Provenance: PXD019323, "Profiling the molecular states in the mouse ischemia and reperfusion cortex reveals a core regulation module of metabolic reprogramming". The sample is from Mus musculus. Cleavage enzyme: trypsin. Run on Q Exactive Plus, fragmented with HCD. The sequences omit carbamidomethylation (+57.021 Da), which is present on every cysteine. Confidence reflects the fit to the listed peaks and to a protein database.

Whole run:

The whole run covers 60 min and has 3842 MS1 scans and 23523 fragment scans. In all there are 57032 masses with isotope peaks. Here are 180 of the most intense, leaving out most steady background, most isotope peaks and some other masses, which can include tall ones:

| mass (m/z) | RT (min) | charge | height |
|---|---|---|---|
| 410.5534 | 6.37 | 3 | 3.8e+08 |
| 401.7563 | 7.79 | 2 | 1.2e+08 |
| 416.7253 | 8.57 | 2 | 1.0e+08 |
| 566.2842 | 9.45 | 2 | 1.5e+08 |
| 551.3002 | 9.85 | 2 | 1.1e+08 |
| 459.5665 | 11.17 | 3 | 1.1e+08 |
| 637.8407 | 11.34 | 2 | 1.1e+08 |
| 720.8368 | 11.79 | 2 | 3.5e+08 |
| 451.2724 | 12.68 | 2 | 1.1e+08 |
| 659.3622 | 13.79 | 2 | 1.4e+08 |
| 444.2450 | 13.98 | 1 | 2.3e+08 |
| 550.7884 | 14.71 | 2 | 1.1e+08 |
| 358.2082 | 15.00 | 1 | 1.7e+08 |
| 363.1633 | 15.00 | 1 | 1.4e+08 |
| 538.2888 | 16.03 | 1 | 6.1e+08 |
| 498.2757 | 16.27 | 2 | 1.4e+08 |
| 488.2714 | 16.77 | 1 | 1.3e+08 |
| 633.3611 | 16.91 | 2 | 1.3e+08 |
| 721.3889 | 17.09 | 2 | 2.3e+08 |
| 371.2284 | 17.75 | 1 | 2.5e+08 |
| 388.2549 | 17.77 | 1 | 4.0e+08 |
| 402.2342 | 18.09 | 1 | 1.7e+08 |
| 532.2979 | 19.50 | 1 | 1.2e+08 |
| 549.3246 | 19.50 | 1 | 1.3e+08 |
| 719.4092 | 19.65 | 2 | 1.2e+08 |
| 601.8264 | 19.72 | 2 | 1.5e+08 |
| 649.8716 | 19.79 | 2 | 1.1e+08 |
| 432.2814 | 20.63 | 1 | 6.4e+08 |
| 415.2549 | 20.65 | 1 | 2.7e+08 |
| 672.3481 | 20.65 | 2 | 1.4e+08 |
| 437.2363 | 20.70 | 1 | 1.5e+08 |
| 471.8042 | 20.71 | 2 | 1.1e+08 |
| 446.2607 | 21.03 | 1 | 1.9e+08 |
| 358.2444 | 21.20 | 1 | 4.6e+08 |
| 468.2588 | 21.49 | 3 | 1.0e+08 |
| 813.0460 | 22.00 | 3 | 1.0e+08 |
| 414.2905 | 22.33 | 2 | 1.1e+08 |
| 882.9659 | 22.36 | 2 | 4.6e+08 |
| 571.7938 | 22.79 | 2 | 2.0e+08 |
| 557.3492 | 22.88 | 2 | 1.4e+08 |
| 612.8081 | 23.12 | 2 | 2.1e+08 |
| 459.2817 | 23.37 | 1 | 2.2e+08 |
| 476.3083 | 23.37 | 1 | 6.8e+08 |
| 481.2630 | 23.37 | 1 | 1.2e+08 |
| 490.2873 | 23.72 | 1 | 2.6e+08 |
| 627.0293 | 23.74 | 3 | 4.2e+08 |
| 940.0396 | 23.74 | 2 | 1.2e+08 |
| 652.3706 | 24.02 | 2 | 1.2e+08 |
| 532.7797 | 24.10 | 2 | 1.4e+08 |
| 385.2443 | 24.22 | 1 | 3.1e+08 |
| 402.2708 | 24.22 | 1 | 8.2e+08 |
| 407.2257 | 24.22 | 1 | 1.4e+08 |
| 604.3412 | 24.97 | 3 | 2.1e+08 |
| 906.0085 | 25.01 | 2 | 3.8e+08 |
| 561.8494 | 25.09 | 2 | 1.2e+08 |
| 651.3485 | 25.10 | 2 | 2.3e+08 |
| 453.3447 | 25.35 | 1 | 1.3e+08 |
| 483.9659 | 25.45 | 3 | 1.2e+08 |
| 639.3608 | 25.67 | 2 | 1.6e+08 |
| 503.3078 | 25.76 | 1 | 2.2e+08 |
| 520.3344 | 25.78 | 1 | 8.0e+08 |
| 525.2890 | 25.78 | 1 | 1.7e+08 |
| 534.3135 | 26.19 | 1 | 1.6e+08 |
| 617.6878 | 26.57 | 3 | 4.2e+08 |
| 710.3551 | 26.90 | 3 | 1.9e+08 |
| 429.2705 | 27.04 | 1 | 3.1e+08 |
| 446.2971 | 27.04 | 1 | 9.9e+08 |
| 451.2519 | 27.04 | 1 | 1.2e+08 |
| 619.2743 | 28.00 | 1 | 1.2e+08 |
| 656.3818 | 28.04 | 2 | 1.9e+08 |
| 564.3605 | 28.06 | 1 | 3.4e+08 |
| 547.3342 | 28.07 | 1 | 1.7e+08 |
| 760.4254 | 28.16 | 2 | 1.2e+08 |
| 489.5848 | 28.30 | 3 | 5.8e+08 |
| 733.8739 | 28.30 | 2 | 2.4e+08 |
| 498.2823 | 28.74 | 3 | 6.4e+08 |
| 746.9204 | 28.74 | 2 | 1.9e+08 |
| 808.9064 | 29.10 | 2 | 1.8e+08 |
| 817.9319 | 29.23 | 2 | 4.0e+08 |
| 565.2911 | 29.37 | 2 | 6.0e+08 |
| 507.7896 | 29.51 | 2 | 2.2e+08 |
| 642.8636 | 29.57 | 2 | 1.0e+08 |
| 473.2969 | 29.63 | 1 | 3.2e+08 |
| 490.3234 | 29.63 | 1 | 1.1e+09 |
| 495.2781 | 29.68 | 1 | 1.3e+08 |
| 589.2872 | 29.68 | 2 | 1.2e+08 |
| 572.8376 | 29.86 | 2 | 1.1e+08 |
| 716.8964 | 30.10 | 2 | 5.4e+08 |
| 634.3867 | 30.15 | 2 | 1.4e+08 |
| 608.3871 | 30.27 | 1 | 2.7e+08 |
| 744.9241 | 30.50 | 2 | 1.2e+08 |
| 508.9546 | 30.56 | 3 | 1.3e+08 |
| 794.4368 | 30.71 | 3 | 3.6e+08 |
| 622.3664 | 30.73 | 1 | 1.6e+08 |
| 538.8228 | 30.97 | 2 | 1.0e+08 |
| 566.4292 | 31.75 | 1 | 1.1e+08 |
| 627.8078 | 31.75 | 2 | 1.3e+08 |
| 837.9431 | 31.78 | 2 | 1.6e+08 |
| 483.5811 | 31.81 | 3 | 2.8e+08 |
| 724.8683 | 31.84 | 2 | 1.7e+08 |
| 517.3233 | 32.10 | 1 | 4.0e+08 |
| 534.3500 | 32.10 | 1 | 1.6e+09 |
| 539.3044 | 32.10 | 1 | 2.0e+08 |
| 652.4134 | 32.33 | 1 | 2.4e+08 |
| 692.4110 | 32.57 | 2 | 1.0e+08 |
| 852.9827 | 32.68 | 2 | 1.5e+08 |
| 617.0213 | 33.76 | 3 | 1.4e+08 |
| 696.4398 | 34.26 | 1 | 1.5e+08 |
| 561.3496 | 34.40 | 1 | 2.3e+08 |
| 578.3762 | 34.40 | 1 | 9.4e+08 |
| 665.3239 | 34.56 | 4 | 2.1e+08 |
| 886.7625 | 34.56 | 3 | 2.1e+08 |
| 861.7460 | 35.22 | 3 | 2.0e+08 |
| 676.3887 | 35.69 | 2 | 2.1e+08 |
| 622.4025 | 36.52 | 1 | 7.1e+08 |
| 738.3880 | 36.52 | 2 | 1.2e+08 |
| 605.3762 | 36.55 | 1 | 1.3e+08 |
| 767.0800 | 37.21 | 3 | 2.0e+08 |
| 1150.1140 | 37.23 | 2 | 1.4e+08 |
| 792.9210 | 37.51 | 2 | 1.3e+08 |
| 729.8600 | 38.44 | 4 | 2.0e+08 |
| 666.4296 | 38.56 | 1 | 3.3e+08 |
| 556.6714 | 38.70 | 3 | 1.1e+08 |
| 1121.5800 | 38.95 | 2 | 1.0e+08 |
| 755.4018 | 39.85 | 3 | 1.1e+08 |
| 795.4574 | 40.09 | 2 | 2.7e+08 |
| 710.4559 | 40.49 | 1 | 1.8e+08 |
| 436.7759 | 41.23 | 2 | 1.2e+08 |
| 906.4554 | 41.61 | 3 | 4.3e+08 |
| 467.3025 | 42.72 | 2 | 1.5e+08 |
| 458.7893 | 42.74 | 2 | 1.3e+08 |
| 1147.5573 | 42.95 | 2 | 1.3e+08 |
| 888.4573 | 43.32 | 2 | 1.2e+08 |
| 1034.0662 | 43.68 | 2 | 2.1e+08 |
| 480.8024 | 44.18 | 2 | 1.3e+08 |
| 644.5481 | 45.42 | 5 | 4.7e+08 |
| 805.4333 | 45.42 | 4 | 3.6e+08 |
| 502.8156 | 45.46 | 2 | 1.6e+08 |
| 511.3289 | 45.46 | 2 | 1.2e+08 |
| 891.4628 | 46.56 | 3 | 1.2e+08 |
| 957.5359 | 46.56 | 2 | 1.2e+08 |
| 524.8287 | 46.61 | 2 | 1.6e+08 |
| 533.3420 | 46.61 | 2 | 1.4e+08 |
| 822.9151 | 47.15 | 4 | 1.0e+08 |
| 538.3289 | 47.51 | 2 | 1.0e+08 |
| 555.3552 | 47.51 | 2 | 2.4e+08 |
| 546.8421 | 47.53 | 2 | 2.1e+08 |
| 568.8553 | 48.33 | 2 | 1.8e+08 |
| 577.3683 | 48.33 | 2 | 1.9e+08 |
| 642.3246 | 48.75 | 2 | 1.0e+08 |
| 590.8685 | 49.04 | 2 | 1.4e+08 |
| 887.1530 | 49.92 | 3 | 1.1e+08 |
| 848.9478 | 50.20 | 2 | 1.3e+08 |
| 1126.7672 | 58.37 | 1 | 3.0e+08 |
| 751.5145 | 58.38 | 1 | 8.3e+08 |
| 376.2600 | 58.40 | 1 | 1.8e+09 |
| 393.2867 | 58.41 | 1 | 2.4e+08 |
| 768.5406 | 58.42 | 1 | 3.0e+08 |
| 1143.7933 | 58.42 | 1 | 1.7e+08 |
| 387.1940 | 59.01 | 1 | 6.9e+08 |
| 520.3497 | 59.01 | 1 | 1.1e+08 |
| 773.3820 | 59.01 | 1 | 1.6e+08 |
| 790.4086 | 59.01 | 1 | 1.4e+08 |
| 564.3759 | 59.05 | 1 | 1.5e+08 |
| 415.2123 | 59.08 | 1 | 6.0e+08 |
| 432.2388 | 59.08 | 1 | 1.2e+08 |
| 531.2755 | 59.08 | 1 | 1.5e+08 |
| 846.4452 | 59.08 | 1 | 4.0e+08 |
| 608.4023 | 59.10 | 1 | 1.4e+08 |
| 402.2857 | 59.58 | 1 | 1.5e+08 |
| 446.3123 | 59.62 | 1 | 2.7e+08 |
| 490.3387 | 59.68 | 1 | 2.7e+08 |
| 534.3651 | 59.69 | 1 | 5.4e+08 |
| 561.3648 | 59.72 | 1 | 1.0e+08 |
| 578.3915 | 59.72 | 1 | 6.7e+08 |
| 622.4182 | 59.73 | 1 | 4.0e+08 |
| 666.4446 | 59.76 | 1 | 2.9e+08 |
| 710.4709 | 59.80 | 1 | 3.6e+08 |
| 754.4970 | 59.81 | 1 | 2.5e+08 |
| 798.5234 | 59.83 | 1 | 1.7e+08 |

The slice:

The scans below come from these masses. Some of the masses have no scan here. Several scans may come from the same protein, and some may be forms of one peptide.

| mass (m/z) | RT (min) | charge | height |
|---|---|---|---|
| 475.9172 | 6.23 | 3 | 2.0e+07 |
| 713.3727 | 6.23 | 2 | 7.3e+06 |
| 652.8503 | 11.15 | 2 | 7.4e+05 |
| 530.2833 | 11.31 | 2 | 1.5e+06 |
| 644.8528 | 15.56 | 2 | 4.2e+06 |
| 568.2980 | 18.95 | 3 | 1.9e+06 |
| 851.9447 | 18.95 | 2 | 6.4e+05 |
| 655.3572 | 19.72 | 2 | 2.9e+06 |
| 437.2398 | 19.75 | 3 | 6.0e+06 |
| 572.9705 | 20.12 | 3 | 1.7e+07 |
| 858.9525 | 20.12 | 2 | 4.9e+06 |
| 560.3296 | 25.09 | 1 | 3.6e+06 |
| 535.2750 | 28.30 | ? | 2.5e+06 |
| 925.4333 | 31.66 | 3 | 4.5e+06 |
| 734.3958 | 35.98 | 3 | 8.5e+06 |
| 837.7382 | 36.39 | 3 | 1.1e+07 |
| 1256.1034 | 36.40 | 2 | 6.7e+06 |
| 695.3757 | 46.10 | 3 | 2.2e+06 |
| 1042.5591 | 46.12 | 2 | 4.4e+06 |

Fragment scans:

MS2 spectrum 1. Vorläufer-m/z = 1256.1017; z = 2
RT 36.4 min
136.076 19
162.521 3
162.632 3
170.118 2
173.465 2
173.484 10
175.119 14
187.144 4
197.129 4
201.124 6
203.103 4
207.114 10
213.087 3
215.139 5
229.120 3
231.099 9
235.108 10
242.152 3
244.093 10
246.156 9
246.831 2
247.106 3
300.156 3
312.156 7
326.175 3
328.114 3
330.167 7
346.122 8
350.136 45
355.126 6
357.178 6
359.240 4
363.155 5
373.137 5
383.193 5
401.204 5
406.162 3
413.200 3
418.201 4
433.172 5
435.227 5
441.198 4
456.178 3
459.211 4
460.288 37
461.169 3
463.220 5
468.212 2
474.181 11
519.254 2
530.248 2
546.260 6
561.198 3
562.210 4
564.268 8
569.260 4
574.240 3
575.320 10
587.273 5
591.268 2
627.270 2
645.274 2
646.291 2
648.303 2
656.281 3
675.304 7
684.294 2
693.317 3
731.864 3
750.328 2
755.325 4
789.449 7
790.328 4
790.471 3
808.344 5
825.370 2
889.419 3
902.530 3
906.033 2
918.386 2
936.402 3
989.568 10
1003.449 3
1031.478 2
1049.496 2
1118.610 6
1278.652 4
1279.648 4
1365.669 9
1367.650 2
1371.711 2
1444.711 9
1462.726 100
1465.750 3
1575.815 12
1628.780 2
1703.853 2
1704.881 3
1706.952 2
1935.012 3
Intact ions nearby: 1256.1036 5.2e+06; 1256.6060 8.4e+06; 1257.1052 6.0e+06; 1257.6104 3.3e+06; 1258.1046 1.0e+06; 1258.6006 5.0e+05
Peptide matches:
- YADLTEDQLPSCESLK(+86.04)DTIAR [highly likely, 90%]
Fragment assignments: 175.119 y1+, 246.156 y2+, 359.240 y3+, 460.288 y4+, 575.320 y5+, 789.449 y6+, 902.530 y7+, 989.568 y8+, 1118.610 y9+, 1278.652 y10+, 1365.669 y11+, 1462.726 y12+, 731.864 y12++, 1575.815 y13+, 1703.853 y14+, 235.108 b2+, 350.136 b3+, 463.220 b4+, 564.268 b5+, 693.317 b6+, 808.344 b7+, 936.402 b8+, 1049.496 b9+, 1444.711 y12-H2O+, 546.260 b5-H2O+, 675.304 b6-H2O+, 790.328 b7-H2O+, 918.386 b8-H2O+, 1031.478 b9-H2O+, 207.114 a2+, 435.227 a4+, 187.144 internal-LT-CO, 197.129 internal-LT-H2O, 201.124 internal-SL, 203.103 internal-TE-CO, 213.087 internal-TE-H2O, 215.139 internal-LT, 229.120 internal-DL, 231.099 internal-TE, 242.152 internal-QL, 244.093 internal-DQ, 300.156 internal-ADL, 330.167 internal-K(+86.04)D, 355.126 internal-EDQ-H2O, 357.178 internal-DQL, 373.137 internal-EDQ, 401.204 internal-ADLT, 459.211 internal-DLTE, 474.181 internal-TEDQ, 561.198 internal-PSCES, 136.076 Y immonium, 1279.648 y10+ iso1

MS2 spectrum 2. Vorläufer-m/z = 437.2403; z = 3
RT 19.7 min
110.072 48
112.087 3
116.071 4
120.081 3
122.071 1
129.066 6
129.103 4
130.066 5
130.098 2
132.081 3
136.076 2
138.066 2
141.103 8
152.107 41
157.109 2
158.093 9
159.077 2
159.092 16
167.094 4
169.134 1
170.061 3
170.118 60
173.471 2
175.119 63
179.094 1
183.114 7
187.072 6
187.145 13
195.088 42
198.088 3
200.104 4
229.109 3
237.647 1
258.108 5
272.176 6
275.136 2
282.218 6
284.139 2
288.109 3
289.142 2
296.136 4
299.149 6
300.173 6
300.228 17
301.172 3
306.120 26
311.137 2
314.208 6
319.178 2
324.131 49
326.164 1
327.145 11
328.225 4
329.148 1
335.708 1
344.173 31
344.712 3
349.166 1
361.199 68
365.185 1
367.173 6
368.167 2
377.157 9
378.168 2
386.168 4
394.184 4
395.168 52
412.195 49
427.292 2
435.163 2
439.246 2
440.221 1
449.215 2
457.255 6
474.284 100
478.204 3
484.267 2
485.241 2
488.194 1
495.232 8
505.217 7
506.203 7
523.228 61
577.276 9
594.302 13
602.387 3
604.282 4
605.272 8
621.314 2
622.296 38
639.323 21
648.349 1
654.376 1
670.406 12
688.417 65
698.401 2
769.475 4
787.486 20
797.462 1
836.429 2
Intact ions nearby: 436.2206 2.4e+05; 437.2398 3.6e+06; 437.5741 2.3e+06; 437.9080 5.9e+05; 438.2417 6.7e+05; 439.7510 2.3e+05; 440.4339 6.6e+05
Peptide matches:
- HGEAQVK(+86.04)IWR [highly likely, 90%]
Fragment assignments: 175.119 y1+, 361.199 y2+, 474.284 y3+, 237.647 y3++, 688.417 y4+, 344.712 y4++, 787.486 y5+, 195.088 b2+, 324.131 b3+, 395.168 b4+, 198.088 b4++, 523.228 b5+, 622.296 b6+, 836.429 b7+, 157.109 y1-H2O+, 158.093 y1-NH3+, 344.173 y2-NH3+, 457.255 y3-NH3+, 670.406 y4-H2O+, 306.120 b3-H2O+, 377.157 b4-H2O+, 505.217 b5-H2O+, 506.203 b5-NH3+, 604.282 b6-H2O+, 605.272 b6-NH3+, 167.094 a2+, 296.136 a3+, 367.173 a4+, 495.232 a5+, 594.302 a6+, 159.077 internal-GE-CO, 187.072 internal-GE, 200.104 internal-AQ, 258.108 internal-GEA, 272.176 internal-IW-CO, 300.173 internal-IW, 300.228 internal-K(+86.04)I-CO, 311.137 internal-EAQ-H2O, 314.208 internal-VK(+86.04), 328.225 internal-K(+86.04)I, 329.148 internal-EAQ, 386.168 internal-GEAQ, 427.292 internal-VK(+86.04)I, 110.072 H immonium, 112.087 R-NH3 immonium, 159.092 W immonium

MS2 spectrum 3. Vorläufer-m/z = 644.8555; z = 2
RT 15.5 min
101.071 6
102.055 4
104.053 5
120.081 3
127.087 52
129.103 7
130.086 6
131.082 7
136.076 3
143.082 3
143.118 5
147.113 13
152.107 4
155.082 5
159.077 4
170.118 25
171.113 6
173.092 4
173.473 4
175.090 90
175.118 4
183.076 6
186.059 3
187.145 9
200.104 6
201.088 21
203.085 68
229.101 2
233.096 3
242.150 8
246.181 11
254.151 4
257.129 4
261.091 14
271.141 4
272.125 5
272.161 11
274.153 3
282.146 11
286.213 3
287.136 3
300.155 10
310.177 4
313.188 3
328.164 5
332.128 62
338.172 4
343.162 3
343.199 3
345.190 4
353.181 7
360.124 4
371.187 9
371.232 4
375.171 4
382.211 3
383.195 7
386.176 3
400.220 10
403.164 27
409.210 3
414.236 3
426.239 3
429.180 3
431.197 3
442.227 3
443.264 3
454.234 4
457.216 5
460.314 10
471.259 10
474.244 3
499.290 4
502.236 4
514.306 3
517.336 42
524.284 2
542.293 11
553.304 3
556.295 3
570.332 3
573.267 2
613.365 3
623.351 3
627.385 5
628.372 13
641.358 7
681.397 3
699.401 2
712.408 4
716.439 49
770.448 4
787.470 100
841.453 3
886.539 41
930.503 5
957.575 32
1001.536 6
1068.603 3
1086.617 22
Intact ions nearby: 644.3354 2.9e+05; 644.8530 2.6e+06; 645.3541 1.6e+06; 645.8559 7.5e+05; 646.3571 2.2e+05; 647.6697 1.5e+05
Peptide matches:
- AMEAVAAQGK(+86.04)VK [highly likely, 90%]
Fragment assignments: 147.113 y1+, 246.181 y2+, 460.314 y3+, 517.336 y4+, 716.439 y6+, 787.470 y7+, 886.539 y8+, 957.575 y9+, 1086.617 y10+, 203.085 b2+, 332.128 b3+, 403.164 b4+, 502.236 b5+, 573.267 b6+, 129.103 y1-H2O+, 130.086 y1-NH3+, 628.372 y5-NH3+, 699.401 y6-NH3+, 770.448 y7-NH3+, 1068.603 y10-H2O+, 175.090 a2+, 375.171 a4+, 143.082 internal-AA, 143.118 internal-AV-CO, 171.113 internal-AV, 173.092 internal-EA-CO, 183.076 internal-EA-H2O, 200.104 internal-AQ, 201.088 internal-EA, 233.096 internal-ME-CO, 242.150 internal-AVA, 261.091 internal-ME, 271.141 internal-AAQ, 272.161 internal-GK(+86.04), 282.146 internal-EAV-H2O, 300.155 internal-EAV, 313.188 internal-AVAA, 328.164 internal-AAQG, 371.232 internal-GK(+86.04)V, 400.220 internal-QGK(+86.04), 431.197 internal-MEAV, 471.259 internal-AQGK(+86.04), 499.290 internal-QGK(+86.04)V, 101.071 Q immonium, 102.055 E immonium, 104.053 M immonium

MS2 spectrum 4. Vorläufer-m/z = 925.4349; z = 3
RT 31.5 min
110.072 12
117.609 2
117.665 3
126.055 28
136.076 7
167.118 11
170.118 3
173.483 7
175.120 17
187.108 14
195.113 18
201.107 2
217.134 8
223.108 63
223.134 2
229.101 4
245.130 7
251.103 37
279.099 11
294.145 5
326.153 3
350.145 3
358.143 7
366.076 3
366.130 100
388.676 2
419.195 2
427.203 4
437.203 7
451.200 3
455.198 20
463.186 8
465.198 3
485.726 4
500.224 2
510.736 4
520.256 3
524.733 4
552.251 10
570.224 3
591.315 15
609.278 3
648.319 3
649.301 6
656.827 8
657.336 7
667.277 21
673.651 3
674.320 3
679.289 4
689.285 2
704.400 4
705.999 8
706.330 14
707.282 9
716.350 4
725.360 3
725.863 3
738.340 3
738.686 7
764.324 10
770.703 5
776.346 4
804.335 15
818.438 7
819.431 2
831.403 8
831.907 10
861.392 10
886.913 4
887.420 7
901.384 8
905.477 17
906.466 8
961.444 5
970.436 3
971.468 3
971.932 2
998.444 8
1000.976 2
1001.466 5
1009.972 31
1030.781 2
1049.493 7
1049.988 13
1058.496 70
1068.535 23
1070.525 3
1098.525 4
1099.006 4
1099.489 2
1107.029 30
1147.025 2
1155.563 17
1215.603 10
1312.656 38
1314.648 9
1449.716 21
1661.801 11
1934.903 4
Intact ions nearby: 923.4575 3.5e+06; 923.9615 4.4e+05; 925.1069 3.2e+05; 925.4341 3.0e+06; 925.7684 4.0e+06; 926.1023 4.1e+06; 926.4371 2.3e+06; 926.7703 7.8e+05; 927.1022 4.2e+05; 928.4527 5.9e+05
Peptide matches:
- SYDVPPPPMEPDHPFYSNISK(+86.04)DR [highly likely, 85%]
Fragment assignments: 175.120 y1+, 591.315 y4+, 704.400 y5+, 818.438 y6+, 905.477 y7+, 1068.535 y8+, 1215.603 y9+, 1312.656 y10+, 656.827 y10++, 1449.716 y11+, 725.360 y11++, 1661.801 y13+, 831.403 y13++, 961.444 y15++, 1009.972 y16++, 1058.496 y17++, 1107.029 y18++, 251.103 b2+, 366.130 b3+, 465.198 b4+, 648.319 y10-NH3++, 716.350 y11-H2O++, 886.913 y14-H2O++, 887.420 y14-NH3++, 1000.976 y16-H2O++, 1001.466 y16-NH3++, 1049.493 y17-H2O++, 1049.988 y17-NH3++, 1147.025 y19-NH3++, 738.340 b7-H2O+, 223.108 a2+, 437.203 a4+, 167.118 internal-PP-CO, 195.113 internal-PP, 201.107 internal-PM-CO, 217.134 internal-PF-CO, 229.101 internal-PM, 245.130 internal-PF, 279.099 internal-YD, 326.153 internal-PPM, 350.145 internal-PDH, 358.143 internal-PME, 455.198 internal-PPME, 552.251 internal-PPPME, 570.224 internal-PMEPD, 649.301 internal-PPPPME, 667.277 internal-PPMEPD, 707.282 internal-PMEPDH, 110.072 H immonium, 136.076 Y immonium, 725.863 y11++ iso1, 831.907 y13++ iso1

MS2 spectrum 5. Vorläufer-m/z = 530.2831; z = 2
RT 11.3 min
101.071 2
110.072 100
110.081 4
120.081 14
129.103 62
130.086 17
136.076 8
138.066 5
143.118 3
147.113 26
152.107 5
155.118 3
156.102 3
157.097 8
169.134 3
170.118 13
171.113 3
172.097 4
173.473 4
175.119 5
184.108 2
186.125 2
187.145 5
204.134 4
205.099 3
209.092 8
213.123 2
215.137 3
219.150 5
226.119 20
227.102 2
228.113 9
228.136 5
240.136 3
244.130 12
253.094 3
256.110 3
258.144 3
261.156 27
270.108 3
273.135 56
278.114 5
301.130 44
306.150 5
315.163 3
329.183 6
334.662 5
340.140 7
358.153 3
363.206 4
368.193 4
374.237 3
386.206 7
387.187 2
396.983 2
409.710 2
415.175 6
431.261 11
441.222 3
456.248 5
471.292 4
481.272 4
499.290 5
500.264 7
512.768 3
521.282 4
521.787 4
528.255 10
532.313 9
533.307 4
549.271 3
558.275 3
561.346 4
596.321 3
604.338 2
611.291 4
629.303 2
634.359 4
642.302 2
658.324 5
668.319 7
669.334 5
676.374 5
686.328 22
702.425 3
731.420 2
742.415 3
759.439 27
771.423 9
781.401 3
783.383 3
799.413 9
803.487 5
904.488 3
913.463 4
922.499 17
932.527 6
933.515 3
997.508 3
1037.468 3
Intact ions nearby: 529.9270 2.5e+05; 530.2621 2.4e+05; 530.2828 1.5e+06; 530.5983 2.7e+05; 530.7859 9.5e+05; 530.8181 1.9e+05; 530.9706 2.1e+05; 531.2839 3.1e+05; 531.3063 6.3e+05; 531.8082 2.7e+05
Peptide matches:
- HYGGLTGLNK [almost certain, 99%]
Fragment assignments: 147.113 y1+, 261.156 y2+, 374.237 y3+, 431.261 y4+, 532.313 y5+, 702.425 y7+, 759.439 y8+, 922.499 y9+, 301.130 b2+, 358.153 b3+, 415.175 b4+, 528.255 b5+, 629.303 b6+, 686.328 b7+, 799.413 b8+, 913.463 b9+, 129.103 y1-H2O+, 130.086 y1-NH3+, 244.130 y2-NH3+, 258.144 y5-NH3++, 742.415 y8-NH3+, 904.488 y9-H2O+, 340.140 b3-H2O+, 611.291 b6-H2O+, 306.150 b6-H2O++, 668.319 b7-H2O+, 334.662 b7-H2O++, 781.401 b8-H2O+, 273.135 a2+, 500.264 a5+, 521.282 precursor-H2O++, 143.118 internal-GL-CO, 171.113 internal-GL, 228.136 internal-LN, 278.114 internal-YGG, 329.183 internal-GGLT, 386.206 internal-TGLN, 110.072 H immonium, 136.076 Y immonium, 521.787 precursor-H2O++ iso1

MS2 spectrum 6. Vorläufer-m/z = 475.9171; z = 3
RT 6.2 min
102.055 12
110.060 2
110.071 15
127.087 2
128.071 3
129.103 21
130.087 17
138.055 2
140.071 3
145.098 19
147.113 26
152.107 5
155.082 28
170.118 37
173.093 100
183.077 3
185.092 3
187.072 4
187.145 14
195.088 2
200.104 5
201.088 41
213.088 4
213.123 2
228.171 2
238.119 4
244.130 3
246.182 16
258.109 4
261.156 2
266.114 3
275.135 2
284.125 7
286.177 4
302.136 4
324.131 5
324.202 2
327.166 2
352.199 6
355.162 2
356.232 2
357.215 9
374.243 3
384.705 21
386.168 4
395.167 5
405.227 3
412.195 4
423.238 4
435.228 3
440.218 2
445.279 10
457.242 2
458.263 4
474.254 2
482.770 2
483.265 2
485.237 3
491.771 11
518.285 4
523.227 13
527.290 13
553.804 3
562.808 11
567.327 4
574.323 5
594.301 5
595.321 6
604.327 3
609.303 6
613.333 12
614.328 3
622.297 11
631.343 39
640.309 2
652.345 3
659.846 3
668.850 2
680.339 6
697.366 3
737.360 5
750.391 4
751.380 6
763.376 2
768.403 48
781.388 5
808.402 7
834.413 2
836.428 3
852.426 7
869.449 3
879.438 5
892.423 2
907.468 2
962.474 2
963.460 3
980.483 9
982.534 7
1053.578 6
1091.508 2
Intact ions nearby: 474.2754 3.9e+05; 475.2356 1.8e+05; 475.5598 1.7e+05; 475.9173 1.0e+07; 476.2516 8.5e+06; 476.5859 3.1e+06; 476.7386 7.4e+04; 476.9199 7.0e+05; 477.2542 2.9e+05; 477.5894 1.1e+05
Peptide matches:
- AETAAK(+86.04)HGEAQVK [highly likely, 90%]
Fragment assignments: 147.113 y1+, 246.182 y2+, 374.243 y3+, 445.279 y4+, 574.323 y5+, 631.343 y6+, 768.403 y7+, 384.705 y7++, 982.534 y8+, 491.771 y8++, 1053.578 y9+, 527.290 y9++, 562.808 y10++, 613.333 y11++, 201.088 b2+, 302.136 b3+, 852.426 b8+, 129.103 y1-H2O+, 130.087 y1-NH3+, 228.171 y2-H2O+, 356.232 y3-H2O+, 357.215 y3-NH3+, 750.391 y7-H2O+, 751.380 y7-NH3+, 482.770 y8-H2O++, 518.285 y9-H2O++, 553.804 y10-H2O++, 604.327 y11-H2O++, 668.850 y12-H2O++, 183.077 b2-H2O+, 284.125 b3-H2O+, 355.162 b4-H2O+, 834.413 b8-H2O+, 963.460 b9-H2O+, 173.093 a2+, 187.072 internal-GE, 195.088 internal-HG, 200.104 internal-AQ, 244.130 internal-TAA, 258.109 internal-GEA, 286.177 internal-AK(+86.04), 324.131 internal-HGE, 324.202 internal-K(+86.04)H-CO, 352.199 internal-K(+86.04)H, 386.168 internal-GEAQ, 395.167 internal-HGEA, 423.238 internal-AK(+86.04)H, 458.263 internal-TAAK(+86.04), 102.055 E immonium, 110.071 H immonium

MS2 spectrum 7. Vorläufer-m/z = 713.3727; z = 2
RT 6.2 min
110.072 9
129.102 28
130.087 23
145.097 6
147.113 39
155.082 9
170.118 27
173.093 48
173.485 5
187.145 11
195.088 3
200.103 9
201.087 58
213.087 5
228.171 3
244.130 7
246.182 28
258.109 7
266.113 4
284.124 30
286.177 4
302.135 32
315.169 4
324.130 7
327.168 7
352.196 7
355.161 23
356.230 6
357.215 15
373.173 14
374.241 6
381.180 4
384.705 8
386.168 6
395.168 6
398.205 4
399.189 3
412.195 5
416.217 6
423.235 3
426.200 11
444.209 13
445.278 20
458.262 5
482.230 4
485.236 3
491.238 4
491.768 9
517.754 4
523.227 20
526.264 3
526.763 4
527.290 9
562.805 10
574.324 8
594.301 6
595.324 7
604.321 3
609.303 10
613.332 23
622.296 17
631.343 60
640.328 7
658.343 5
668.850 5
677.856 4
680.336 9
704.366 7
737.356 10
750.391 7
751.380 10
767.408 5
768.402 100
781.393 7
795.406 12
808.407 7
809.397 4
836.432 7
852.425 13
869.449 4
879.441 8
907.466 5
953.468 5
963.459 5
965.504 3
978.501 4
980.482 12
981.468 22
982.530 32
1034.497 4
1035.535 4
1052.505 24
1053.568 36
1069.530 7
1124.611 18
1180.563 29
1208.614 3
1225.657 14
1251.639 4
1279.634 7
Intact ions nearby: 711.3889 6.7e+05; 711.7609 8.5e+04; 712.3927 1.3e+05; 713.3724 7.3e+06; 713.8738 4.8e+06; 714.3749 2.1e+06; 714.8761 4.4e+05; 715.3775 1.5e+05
The same neutral mass as scan 6, in a different charge state and at about the same time. The peaks in common include that scan's y7+, y7++, y8+, y8++, y9+, y9++, y10++ and y11++.
Peptide matches:
- AETAAK(+86.04)HGEAQVK [highly likely, 90%]
Fragment assignments: 147.113 y1+, 246.182 y2+, 374.241 y3+, 445.278 y4+, 574.324 y5+, 631.343 y6+, 768.402 y7+, 384.705 y7++, 982.530 y8+, 491.768 y8++, 1053.568 y9+, 527.290 y9++, 1124.611 y10+, 562.805 y10++, 1225.657 y11+, 613.332 y11++, 677.856 y12++, 201.087 b2+, 302.135 b3+, 373.173 b4+, 444.209 b5+, 658.343 b6+, 795.406 b7+, 398.205 b7++, 852.425 b8+, 981.468 b9+, 491.238 b9++, 1052.505 b10+, 1180.563 b11+, 1279.634 b12+, 129.102 y1-H2O+, 130.087 y1-NH3+, 228.171 y2-H2O+, 356.230 y3-H2O+, 357.215 y3-NH3+, 750.391 y7-H2O+, 751.380 y7-NH3+, 965.504 y8-NH3+, 604.321 y11-H2O++, 668.850 y12-H2O++, 284.124 b3-H2O+, 355.161 b4-H2O+, 426.200 b5-H2O+, 963.459 b9-H2O+, 482.230 b9-H2O++, 1034.497 b10-H2O+, 517.754 b10-H2O++, 173.093 a2+, 416.217 a5+, 767.408 a7+, 953.468 a9+, 1251.639 a12+, 704.366 precursor-H2O++, 195.088 internal-HG, 200.103 internal-AQ, 244.130 internal-TAA, 258.109 internal-GEA, 286.177 internal-AK(+86.04), 324.130 internal-HGE, 352.196 internal-K(+86.04)H, 386.168 internal-GEAQ, 395.168 internal-HGEA, 423.235 internal-AK(+86.04)H, 458.262 internal-TAAK(+86.04), 110.072 H immonium

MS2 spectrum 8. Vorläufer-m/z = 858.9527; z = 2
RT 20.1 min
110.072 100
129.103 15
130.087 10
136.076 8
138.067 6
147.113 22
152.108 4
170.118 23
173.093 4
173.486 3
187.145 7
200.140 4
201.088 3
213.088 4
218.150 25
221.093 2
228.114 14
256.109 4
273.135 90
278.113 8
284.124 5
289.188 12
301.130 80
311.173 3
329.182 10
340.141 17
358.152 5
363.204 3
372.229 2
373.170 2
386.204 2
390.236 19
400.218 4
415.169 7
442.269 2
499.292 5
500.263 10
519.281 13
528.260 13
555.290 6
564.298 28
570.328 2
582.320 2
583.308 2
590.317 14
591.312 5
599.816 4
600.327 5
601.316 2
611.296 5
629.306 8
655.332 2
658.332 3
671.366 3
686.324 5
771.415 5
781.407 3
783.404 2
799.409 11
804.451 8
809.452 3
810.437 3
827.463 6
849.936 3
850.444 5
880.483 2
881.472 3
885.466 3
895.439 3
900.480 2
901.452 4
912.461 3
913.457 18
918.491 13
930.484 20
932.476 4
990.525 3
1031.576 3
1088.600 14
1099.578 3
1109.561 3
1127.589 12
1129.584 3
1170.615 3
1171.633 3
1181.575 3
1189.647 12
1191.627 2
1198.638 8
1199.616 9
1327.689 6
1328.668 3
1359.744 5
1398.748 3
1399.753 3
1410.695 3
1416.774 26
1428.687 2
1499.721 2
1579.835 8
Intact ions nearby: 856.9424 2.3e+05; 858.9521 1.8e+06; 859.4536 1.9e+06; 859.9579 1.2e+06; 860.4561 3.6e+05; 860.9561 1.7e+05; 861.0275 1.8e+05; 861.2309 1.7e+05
Compared with scan 5, the neutral mass is about 657.34 Da heavier. Shared peaks include scan 5's b3+, b4+, b5+, b6+, b7+, b8+, b9+ and y1+. Moved by the same mass: scan 5's y2+ to 918.491 (y8+ here), y3+ to 1031.576 (y9+ here), y4+ to 1088.600 (y10+ here), y5+ to 1189.647 (y11+ here), y7+ to 1359.744 (y13+ here).
Peptide matches:
- HYGGLTGLNK(+86.04)AETAAK [highly likely, 90%]
Fragment assignments: 147.113 y1+, 218.150 y2+, 289.188 y3+, 390.236 y4+, 519.281 y5+, 590.317 y6+, 804.451 y7+, 918.491 y8+, 1031.576 y9+, 1088.600 y10+, 1189.647 y11+, 1359.744 y13+, 1416.774 y14+, 1579.835 y15+, 301.130 b2+, 358.152 b3+, 415.169 b4+, 528.260 b5+, 629.306 b6+, 686.324 b7+, 799.409 b8+, 913.457 b9+, 1127.589 b10+, 564.298 b10++, 599.816 b11++, 129.103 y1-H2O+, 130.087 y1-NH3+, 200.140 y2-H2O+, 372.229 y4-H2O+, 900.480 y8-H2O+, 1171.633 y11-H2O+, 1399.753 y14-NH3+, 340.141 b3-H2O+, 611.296 b6-H2O+, 781.407 b8-H2O+, 895.439 b9-H2O+, 555.290 b10-H2O++, 655.332 b12-H2O++, 1410.695 b13-H2O+, 273.135 a2+, 500.263 a5+, 601.316 a6+, 658.332 a7+, 771.415 a8+, 885.466 a9+, 850.444 precursor-NH3++, 173.093 internal-TA, 201.088 internal-AE, 221.093 internal-YG, 278.113 internal-YGG, 329.182 internal-NK(+86.04), 386.204 internal-TGLN, 400.218 internal-NK(+86.04)A, 442.269 internal-LNK(+86.04), 499.292 internal-GLNK(+86.04), 110.072 H immonium, 136.076 Y immonium

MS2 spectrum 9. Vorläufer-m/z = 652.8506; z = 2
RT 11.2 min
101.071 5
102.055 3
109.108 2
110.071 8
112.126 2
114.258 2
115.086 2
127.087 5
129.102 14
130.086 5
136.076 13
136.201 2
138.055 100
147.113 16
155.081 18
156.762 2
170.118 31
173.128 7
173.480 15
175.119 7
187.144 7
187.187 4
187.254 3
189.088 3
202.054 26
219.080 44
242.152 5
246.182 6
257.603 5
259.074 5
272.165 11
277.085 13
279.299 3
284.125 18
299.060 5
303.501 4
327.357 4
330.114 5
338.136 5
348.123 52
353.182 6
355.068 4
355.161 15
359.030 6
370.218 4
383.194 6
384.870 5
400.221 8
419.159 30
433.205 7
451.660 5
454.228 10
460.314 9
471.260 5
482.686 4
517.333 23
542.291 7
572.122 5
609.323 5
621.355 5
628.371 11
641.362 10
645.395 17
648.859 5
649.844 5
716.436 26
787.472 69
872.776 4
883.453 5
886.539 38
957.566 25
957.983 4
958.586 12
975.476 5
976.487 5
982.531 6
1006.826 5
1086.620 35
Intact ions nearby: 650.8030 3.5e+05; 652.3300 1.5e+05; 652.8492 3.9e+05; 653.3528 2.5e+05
Compared with scan 3, the neutral mass is about 15.99 Da heavier. Recurring here: scan 3's y1+, y2+, y3+, y4+, y6+, y7+, y8+ and y10+. Moved by the same mass: scan 3's b2+ to 219.080, b3+ to 348.123, b4+ to 419.159.
Peptide matches:
- AM(+15.99)EAVAAQGK(+86.04)VK [highly likely, 90%]
Fragment assignments: 147.113 y1+, 246.182 y2+, 460.314 y3+, 517.333 y4+, 645.395 y5+, 716.436 y6+, 787.472 y7+, 886.539 y8+, 1086.620 y10+, 219.080 b2+, 348.123 b3+, 419.159 b4+, 129.102 y1-H2O+, 130.086 y1-NH3+, 628.371 y5-NH3+, 155.081 b2-CH4SO+, 284.125 b3-CH4SO+, 330.114 b3-H2O+, 355.161 b4-CH4SO+, 454.228 b5-CH4SO+, 242.152 internal-AVA, 259.074 internal-M(+15.99)E-H2O, 277.085 internal-M(+15.99)E, 400.221 internal-QGK(+86.04), 471.260 internal-AQGK(+86.04), 101.071 Q immonium, 102.055 E immonium

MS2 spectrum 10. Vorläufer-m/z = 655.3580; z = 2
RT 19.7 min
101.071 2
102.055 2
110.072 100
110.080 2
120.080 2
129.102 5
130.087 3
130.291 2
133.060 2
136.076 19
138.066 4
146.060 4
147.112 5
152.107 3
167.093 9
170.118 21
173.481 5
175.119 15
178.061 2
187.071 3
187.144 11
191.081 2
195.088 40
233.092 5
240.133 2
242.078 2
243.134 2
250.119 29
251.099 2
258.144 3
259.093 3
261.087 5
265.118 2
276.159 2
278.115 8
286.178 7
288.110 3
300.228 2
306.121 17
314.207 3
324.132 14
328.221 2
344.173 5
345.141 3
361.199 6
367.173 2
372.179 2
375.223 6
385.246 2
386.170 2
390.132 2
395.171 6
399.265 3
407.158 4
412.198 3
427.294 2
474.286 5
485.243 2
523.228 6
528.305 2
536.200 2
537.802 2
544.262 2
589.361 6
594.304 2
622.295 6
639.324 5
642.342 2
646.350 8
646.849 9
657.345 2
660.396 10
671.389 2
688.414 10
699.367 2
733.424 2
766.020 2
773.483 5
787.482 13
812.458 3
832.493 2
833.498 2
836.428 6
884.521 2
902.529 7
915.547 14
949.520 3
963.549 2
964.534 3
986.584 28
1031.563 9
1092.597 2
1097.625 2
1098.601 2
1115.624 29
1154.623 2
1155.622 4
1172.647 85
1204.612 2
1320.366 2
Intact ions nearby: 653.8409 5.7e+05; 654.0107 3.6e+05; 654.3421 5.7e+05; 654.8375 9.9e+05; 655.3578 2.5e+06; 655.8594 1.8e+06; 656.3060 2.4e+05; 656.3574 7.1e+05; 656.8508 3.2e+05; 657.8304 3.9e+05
The same neutral mass as scan 2, at another charge and at about the same time. Shared peaks include scan 2's b5+, b6+, b7+, y1+, y2+, y3+, y4+ and y5+.
Peptide matches:
- HGEAQVK(+86.04)IWR [highly likely, 90%]
Fragment assignments: 175.119 y1+, 361.199 y2+, 474.286 y3+, 688.414 y4+, 787.482 y5+, 915.547 y6+, 986.584 y7+, 1115.624 y8+, 1172.647 y9+, 195.088 b2+, 324.132 b3+, 395.171 b4+, 523.228 b5+, 622.295 b6+, 836.428 b7+, 949.520 b8+, 344.173 y2-NH3+, 671.389 y4-NH3+, 1098.601 y8-NH3+, 1155.622 y9-NH3+, 306.121 b3-H2O+, 167.093 a2+, 367.173 a4+, 594.304 a6+, 646.350 precursor-H2O++, 646.849 precursor-NH3++, 187.071 internal-GE, 314.207 internal-VK(+86.04), 386.170 internal-GEAQ, 427.294 internal-VK(+86.04)I, 101.071 Q immonium, 102.055 E immonium, 110.072 H immonium

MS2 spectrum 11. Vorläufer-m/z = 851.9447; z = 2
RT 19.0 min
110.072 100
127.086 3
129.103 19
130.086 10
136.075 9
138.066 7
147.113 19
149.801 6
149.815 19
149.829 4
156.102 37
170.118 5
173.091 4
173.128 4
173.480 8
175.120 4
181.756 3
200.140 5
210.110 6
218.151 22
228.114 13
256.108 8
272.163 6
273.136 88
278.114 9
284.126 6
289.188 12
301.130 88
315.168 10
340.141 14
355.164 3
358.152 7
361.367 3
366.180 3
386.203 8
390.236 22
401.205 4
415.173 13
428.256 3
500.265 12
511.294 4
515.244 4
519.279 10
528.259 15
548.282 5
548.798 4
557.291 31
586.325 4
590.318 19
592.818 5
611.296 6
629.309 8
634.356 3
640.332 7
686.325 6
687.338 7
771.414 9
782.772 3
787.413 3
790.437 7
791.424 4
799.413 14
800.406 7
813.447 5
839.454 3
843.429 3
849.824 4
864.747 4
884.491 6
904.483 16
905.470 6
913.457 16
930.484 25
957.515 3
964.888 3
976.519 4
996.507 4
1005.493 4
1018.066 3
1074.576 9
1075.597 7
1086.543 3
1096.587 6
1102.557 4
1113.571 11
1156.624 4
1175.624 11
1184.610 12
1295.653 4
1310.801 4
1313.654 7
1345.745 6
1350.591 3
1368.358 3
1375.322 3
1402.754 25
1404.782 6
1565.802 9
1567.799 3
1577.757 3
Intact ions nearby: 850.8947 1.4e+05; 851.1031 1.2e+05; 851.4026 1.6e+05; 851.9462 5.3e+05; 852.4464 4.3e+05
Against scan 8, this peptide measures about 14.02 Da lighter. The peaks in common include that scan's b8+, b9+, y1+, y2+, y3+, y4+, y5+ and y6+. Shifted by that mass, divided by the ion's charge: that scan's b10+ to 1113.571, b10++ to 557.291, y7+ to 790.437, y8+ to 904.483, y10+ to 1074.576.
Peptide matches:
- HYGGLTGLNK(+72.02)AETAAK [highly likely, 90%]
Fragment assignments: 147.113 y1+, 218.151 y2+, 289.188 y3+, 390.236 y4+, 519.279 y5+, 590.318 y6+, 790.437 y7+, 904.483 y8+, 1074.576 y10+, 1175.624 y11+, 1345.745 y13+, 1402.754 y14+, 301.130 b2+, 358.152 b3+, 415.173 b4+, 528.259 b5+, 629.309 b6+, 686.325 b7+, 799.413 b8+, 913.457 b9+, 1113.571 b10+, 557.291 b10++, 1184.610 b11+, 1313.654 b12+, 129.103 y1-H2O+, 130.086 y1-NH3+, 200.140 y2-H2O+, 272.163 y3-NH3+, 340.141 b3-H2O+, 611.296 b6-H2O+, 548.282 b10-H2O++, 1295.653 b12-H2O+, 273.136 a2+, 500.265 a5+, 771.414 a8+, 843.429 precursor-NH3++, 173.091 internal-TA, 278.114 internal-YGG, 315.168 internal-NK(+72.02), 386.203 internal-NK(+72.02)A, 401.205 internal-K(+72.02)AE, 515.244 internal-NK(+72.02)AE, 110.072 H immonium, 136.075 Y immonium

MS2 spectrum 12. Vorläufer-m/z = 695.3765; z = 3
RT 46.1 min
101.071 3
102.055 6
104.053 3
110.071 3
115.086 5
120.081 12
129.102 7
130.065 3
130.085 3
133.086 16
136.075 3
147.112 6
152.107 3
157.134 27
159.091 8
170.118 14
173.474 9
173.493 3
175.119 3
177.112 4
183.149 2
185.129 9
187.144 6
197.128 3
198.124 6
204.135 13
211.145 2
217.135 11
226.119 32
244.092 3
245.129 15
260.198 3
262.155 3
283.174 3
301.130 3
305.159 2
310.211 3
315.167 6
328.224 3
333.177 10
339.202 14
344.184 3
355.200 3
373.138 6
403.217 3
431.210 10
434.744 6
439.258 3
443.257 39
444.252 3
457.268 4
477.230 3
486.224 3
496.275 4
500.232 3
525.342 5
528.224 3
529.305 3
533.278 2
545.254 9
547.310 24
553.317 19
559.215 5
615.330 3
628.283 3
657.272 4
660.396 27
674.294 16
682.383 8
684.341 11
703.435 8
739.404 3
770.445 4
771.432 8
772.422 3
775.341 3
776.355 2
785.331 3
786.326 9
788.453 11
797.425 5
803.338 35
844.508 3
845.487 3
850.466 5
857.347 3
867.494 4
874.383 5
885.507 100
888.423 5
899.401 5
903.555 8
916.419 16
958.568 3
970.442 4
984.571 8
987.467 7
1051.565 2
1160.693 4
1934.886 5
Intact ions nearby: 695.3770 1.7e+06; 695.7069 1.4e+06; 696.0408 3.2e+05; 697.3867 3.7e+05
Peptide matches:
- ALPFWNEEIVPQIK(+86.04)EGK [highly likely, 90%]
Fragment assignments: 147.112 y1+, 204.135 y2+, 333.177 y3+, 547.310 y4+, 660.396 y5+, 788.453 y6+, 885.507 y7+, 443.257 y7++, 984.571 y8+, 185.129 b2+, 615.330 b5+, 987.467 b8+, 129.102 y1-H2O+, 130.085 y1-NH3+, 315.167 y3-H2O+, 529.305 y4-H2O+, 770.445 y6-H2O+, 771.432 y6-NH3+, 867.494 y7-H2O+, 434.744 y7-NH3++, 970.442 b8-NH3+, 157.134 a2+, 183.149 internal-LP-CO, 197.128 internal-VP, 198.124 internal-PQ-CO, 211.145 internal-LP, 217.135 internal-PF-CO, 226.119 internal-PQ, 244.092 internal-NE, 245.129 internal-PF, 301.130 internal-WN, 310.211 internal-IVP, 328.224 internal-IK(+86.04), 339.202 internal-PQI, 344.184 internal-K(+86.04)E, 373.138 internal-NEE, 431.210 internal-PFW, 439.258 internal-EIVP, 457.268 internal-IK(+86.04)E, 486.224 internal-NEEI, 545.254 internal-PFWN, 559.215 internal-WNEE, 674.294 internal-PFWNE, 682.383 internal-PQIK(+86.04)E, 739.404 internal-PQIK(+86.04)EG, 803.338 internal-PFWNEE, 101.071 Q immonium, 102.055 E immonium, 120.081 F immonium, 159.091 W immonium

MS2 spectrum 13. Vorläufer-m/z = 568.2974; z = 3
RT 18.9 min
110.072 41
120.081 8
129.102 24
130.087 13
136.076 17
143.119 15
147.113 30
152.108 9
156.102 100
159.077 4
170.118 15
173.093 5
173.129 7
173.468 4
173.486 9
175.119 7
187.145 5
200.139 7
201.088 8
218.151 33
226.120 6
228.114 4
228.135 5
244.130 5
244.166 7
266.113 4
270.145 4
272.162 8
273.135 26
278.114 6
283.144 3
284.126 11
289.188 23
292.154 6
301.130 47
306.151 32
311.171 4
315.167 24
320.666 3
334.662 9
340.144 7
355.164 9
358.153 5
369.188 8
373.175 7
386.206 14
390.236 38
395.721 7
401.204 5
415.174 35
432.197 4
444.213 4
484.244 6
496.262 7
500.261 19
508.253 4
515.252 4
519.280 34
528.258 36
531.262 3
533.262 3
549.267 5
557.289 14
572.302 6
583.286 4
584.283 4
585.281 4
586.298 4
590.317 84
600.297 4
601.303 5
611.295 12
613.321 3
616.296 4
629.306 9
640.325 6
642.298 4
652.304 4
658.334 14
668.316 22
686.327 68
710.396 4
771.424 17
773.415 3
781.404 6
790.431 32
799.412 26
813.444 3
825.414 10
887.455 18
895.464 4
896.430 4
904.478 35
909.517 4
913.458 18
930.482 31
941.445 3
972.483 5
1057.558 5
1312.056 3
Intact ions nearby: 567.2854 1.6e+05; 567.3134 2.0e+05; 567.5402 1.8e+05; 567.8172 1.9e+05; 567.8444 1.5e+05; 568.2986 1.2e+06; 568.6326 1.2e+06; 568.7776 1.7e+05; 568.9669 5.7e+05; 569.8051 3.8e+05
The same neutral mass as scan 11, at another charge and at about the same time. Shared peaks include scan 11's y1+, y2+, y3+, y4+, y5+, y6+, y7+ and y8+.
Peptide matches:
- HYGGLTGLNK(+72.02)AETAAK [highly likely, 90%]
Fragment assignments: 147.113 y1+, 218.151 y2+, 289.188 y3+, 390.236 y4+, 519.280 y5+, 590.317 y6+, 790.431 y7+, 395.721 y7++, 904.478 y8+, 301.130 b2+, 358.153 b3+, 415.174 b4+, 528.258 b5+, 629.306 b6+, 686.327 b7+, 799.412 b8+, 913.458 b9+, 557.289 b10++, 129.102 y1-H2O+, 130.087 y1-NH3+, 200.139 y2-H2O+, 272.162 y3-NH3+, 572.302 y6-H2O+, 887.455 y8-NH3+, 1057.558 y10-NH3+, 340.144 b3-H2O+, 611.295 b6-H2O+, 306.151 b6-H2O++, 668.316 b7-H2O+, 334.662 b7-H2O++, 781.404 b8-H2O+, 896.430 b9-NH3+, 273.135 a2+, 500.261 a5+, 658.334 a7+, 159.077 internal-TG, 173.093 internal-TA, 201.088 internal-AE, 226.120 internal-TAA-H2O, 228.135 internal-LN, 244.130 internal-TAA, 278.114 internal-YGG, 315.167 internal-NK(+72.02), 373.175 internal-AETA, 386.206 internal-NK(+72.02)A, 401.204 internal-K(+72.02)AE, 110.072 H immonium, 136.076 Y immonium

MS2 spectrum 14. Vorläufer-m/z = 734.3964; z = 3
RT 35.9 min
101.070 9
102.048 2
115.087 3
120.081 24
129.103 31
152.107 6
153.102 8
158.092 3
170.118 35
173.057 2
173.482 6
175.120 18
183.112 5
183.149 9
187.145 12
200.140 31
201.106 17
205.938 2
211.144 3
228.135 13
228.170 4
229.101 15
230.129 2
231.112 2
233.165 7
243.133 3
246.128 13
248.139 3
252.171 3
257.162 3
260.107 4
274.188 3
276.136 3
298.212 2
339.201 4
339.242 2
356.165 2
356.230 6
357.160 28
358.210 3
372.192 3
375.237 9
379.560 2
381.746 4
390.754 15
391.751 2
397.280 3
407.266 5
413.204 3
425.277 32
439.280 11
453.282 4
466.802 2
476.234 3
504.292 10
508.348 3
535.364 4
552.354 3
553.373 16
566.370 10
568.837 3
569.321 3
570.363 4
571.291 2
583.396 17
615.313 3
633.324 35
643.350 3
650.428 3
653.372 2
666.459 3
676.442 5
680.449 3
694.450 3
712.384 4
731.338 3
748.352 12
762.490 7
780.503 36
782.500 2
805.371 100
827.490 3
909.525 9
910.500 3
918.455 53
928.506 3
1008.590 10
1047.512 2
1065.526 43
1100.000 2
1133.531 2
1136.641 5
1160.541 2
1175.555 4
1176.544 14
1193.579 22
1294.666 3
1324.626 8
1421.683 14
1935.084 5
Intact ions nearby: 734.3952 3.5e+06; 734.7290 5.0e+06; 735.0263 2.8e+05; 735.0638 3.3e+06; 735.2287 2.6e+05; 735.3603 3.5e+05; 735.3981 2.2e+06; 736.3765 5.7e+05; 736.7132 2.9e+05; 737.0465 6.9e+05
Peptide matches:
- NLKPIK(+86.04)PMQFLGDEETVR [highly likely, 90%]
Fragment assignments: 175.120 y1+, 274.188 y2+, 375.237 y3+, 633.324 y5+, 748.352 y6+, 805.371 y7+, 918.455 y8+, 1065.526 y9+, 1193.579 y10+, 1324.626 y11+, 1421.683 y12+, 228.135 b2+, 356.230 b3+, 453.282 b4+, 566.370 b5+, 780.503 b6+, 390.754 b6++, 439.280 b7++, 1008.590 b8+, 1136.641 b9+, 568.837 b9++, 158.092 y1-NH3+, 257.162 y2-NH3+, 358.210 y3-NH3+, 615.313 y5-H2O+, 1047.512 y9-H2O+, 1176.544 y10-NH3+, 339.201 b3-NH3+, 762.490 b6-H2O+, 381.746 b6-H2O++, 200.140 a2+, 173.057 internal-GD, 183.149 internal-PI-CO, 201.106 internal-PM-CO, 211.144 internal-PI, 229.101 internal-PM, 248.139 internal-QF-CO, 260.107 internal-MQ, 276.136 internal-QF, 339.242 internal-LKP, 357.160 internal-PMQ, 425.277 internal-PIK(+86.04), 553.373 internal-KPIK(+86.04), 571.291 internal-K(+86.04)PMQ, 653.372 internal-PIK(+86.04)PM, 101.070 Q immonium, 120.081 F immonium

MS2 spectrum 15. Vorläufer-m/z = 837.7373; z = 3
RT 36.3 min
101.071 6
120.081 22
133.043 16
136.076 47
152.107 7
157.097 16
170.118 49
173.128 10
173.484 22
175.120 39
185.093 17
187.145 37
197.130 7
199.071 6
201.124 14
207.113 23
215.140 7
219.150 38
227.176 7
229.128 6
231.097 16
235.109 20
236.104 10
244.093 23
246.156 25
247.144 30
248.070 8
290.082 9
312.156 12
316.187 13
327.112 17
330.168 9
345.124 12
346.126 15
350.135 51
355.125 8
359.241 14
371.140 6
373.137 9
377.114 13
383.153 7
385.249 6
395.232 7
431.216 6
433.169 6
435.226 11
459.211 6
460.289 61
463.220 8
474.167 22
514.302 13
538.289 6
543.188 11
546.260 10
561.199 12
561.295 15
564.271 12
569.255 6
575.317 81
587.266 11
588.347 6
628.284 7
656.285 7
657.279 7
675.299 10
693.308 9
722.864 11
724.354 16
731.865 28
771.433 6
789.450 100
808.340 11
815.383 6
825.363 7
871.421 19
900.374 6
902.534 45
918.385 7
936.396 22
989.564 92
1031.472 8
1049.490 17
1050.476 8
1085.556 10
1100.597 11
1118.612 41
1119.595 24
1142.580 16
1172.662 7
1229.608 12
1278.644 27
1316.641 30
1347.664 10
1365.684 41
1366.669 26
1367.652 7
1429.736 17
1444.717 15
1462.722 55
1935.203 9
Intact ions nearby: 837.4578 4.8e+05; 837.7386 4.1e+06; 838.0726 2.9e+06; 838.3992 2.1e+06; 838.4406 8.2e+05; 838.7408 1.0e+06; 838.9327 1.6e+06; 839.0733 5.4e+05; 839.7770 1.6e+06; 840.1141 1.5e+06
The same neutral mass as scan 1, at another charge and at about the same time. Shared peaks include scan 1's y6+, y7+, y8+, y9+, y10+, y11+, y12+ and y12++.
Peptide matches:
- YADLTEDQLPSCESLK(+86.04)DTIAR [highly likely, 90%]
Fragment assignments: 175.120 y1+, 246.156 y2+, 359.241 y3+, 460.289 y4+, 575.317 y5+, 789.450 y6+, 395.232 y6++, 902.534 y7+, 989.564 y8+, 1118.612 y9+, 1278.644 y10+, 1365.684 y11+, 1462.722 y12+, 731.865 y12++, 235.109 b2+, 350.135 b3+, 463.220 b4+, 564.271 b5+, 693.308 b6+, 808.340 b7+, 936.396 b8+, 1049.490 b9+, 229.128 y2-NH3+, 771.433 y6-H2O+, 1100.597 y9-H2O+, 1347.664 y11-H2O+, 1444.717 y12-H2O+, 722.864 y12-H2O++, 546.260 b5-H2O+, 675.299 b6-H2O+, 918.385 b8-H2O+, 1031.472 b9-H2O+, 207.113 a2+, 435.226 a4+, 157.097 internal-PS-CO, 173.128 internal-SL-CO, 185.093 internal-PS, 187.145 internal-LT-CO, 197.130 internal-LT-H2O, 201.124 internal-SL, 215.140 internal-LT, 231.097 internal-TE, 244.093 internal-DQ, 248.070 internal-SC, 290.082 internal-CE, 327.112 internal-PSC-H2O, 330.168 internal-K(+86.04)D, 345.124 internal-PSC, 346.126 internal-TED, 355.125 internal-EDQ-H2O, 373.137 internal-EDQ, 377.114 internal-SCE, 431.216 internal-K(+86.04)DT, 459.211 internal-DLTE, 474.167 internal-PSCE, 561.199 internal-PSCES, 101.071 Q immonium, 133.043 C(cam) immonium, 136.076 Y immonium

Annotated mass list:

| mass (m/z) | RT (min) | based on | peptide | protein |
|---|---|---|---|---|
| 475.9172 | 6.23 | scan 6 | AETAAK(+86.04)HGEAQVK | Pgam1 |
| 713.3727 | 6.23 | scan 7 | AETAAK(+86.04)HGEAQVK | Pgam1 |
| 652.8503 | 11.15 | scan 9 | AM(+15.99)EAVAAQGK(+86.04)VK | Pgam1 |
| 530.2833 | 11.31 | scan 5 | HYGGLTGLNK | Pgam1 (or a close relative) |
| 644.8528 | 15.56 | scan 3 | AMEAVAAQGK(+86.04)VK | Pgam1 |
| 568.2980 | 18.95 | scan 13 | HYGGLTGLNK(+72.02)AETAAK | Pgam1 (or a close relative) |
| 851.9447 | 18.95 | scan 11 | HYGGLTGLNK(+72.02)AETAAK | Pgam1 (or a close relative) |
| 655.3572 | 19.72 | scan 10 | HGEAQVK(+86.04)IWR | Pgam1 |
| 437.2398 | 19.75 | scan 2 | HGEAQVK(+86.04)IWR | Pgam1 |
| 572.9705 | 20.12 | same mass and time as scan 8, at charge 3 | HYGGLTGLNK(+86.04)AETAAK | Pgam1 (or a close relative) |
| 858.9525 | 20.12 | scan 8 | HYGGLTGLNK(+86.04)AETAAK | Pgam1 (or a close relative) |
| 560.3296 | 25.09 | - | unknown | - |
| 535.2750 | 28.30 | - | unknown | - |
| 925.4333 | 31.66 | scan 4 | SYDVPPPPMEPDHPFYSNISK(+86.04)DR | Pgam1 |
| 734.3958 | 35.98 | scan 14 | NLKPIK(+86.04)PMQFLGDEETVR | Pgam1 |
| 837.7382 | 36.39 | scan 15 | YADLTEDQLPSCESLK(+86.04)DTIAR | Pgam1 |
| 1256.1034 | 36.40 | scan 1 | YADLTEDQLPSCESLK(+86.04)DTIAR | Pgam1 |
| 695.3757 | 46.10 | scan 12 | ALPFWNEEIVPQIK(+86.04)EGK | Pgam1 |
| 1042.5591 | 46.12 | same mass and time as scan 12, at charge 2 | ALPFWNEEIVPQIK(+86.04)EGK | Pgam1 |

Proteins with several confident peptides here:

- Scans 1, 2, 3, 4, 5, 6, 7, 8, 9, 10, 11, 12, 13, 14 and 15: 9 peptides of Phosphoglycerate mutase 1 (Pgam1, Q9DBJ1). These scans cover residues 91-116, 118-140, 142-179, 223-240 and 242-253 of its 254 residues. 2 of the peptides could also come from a close relative.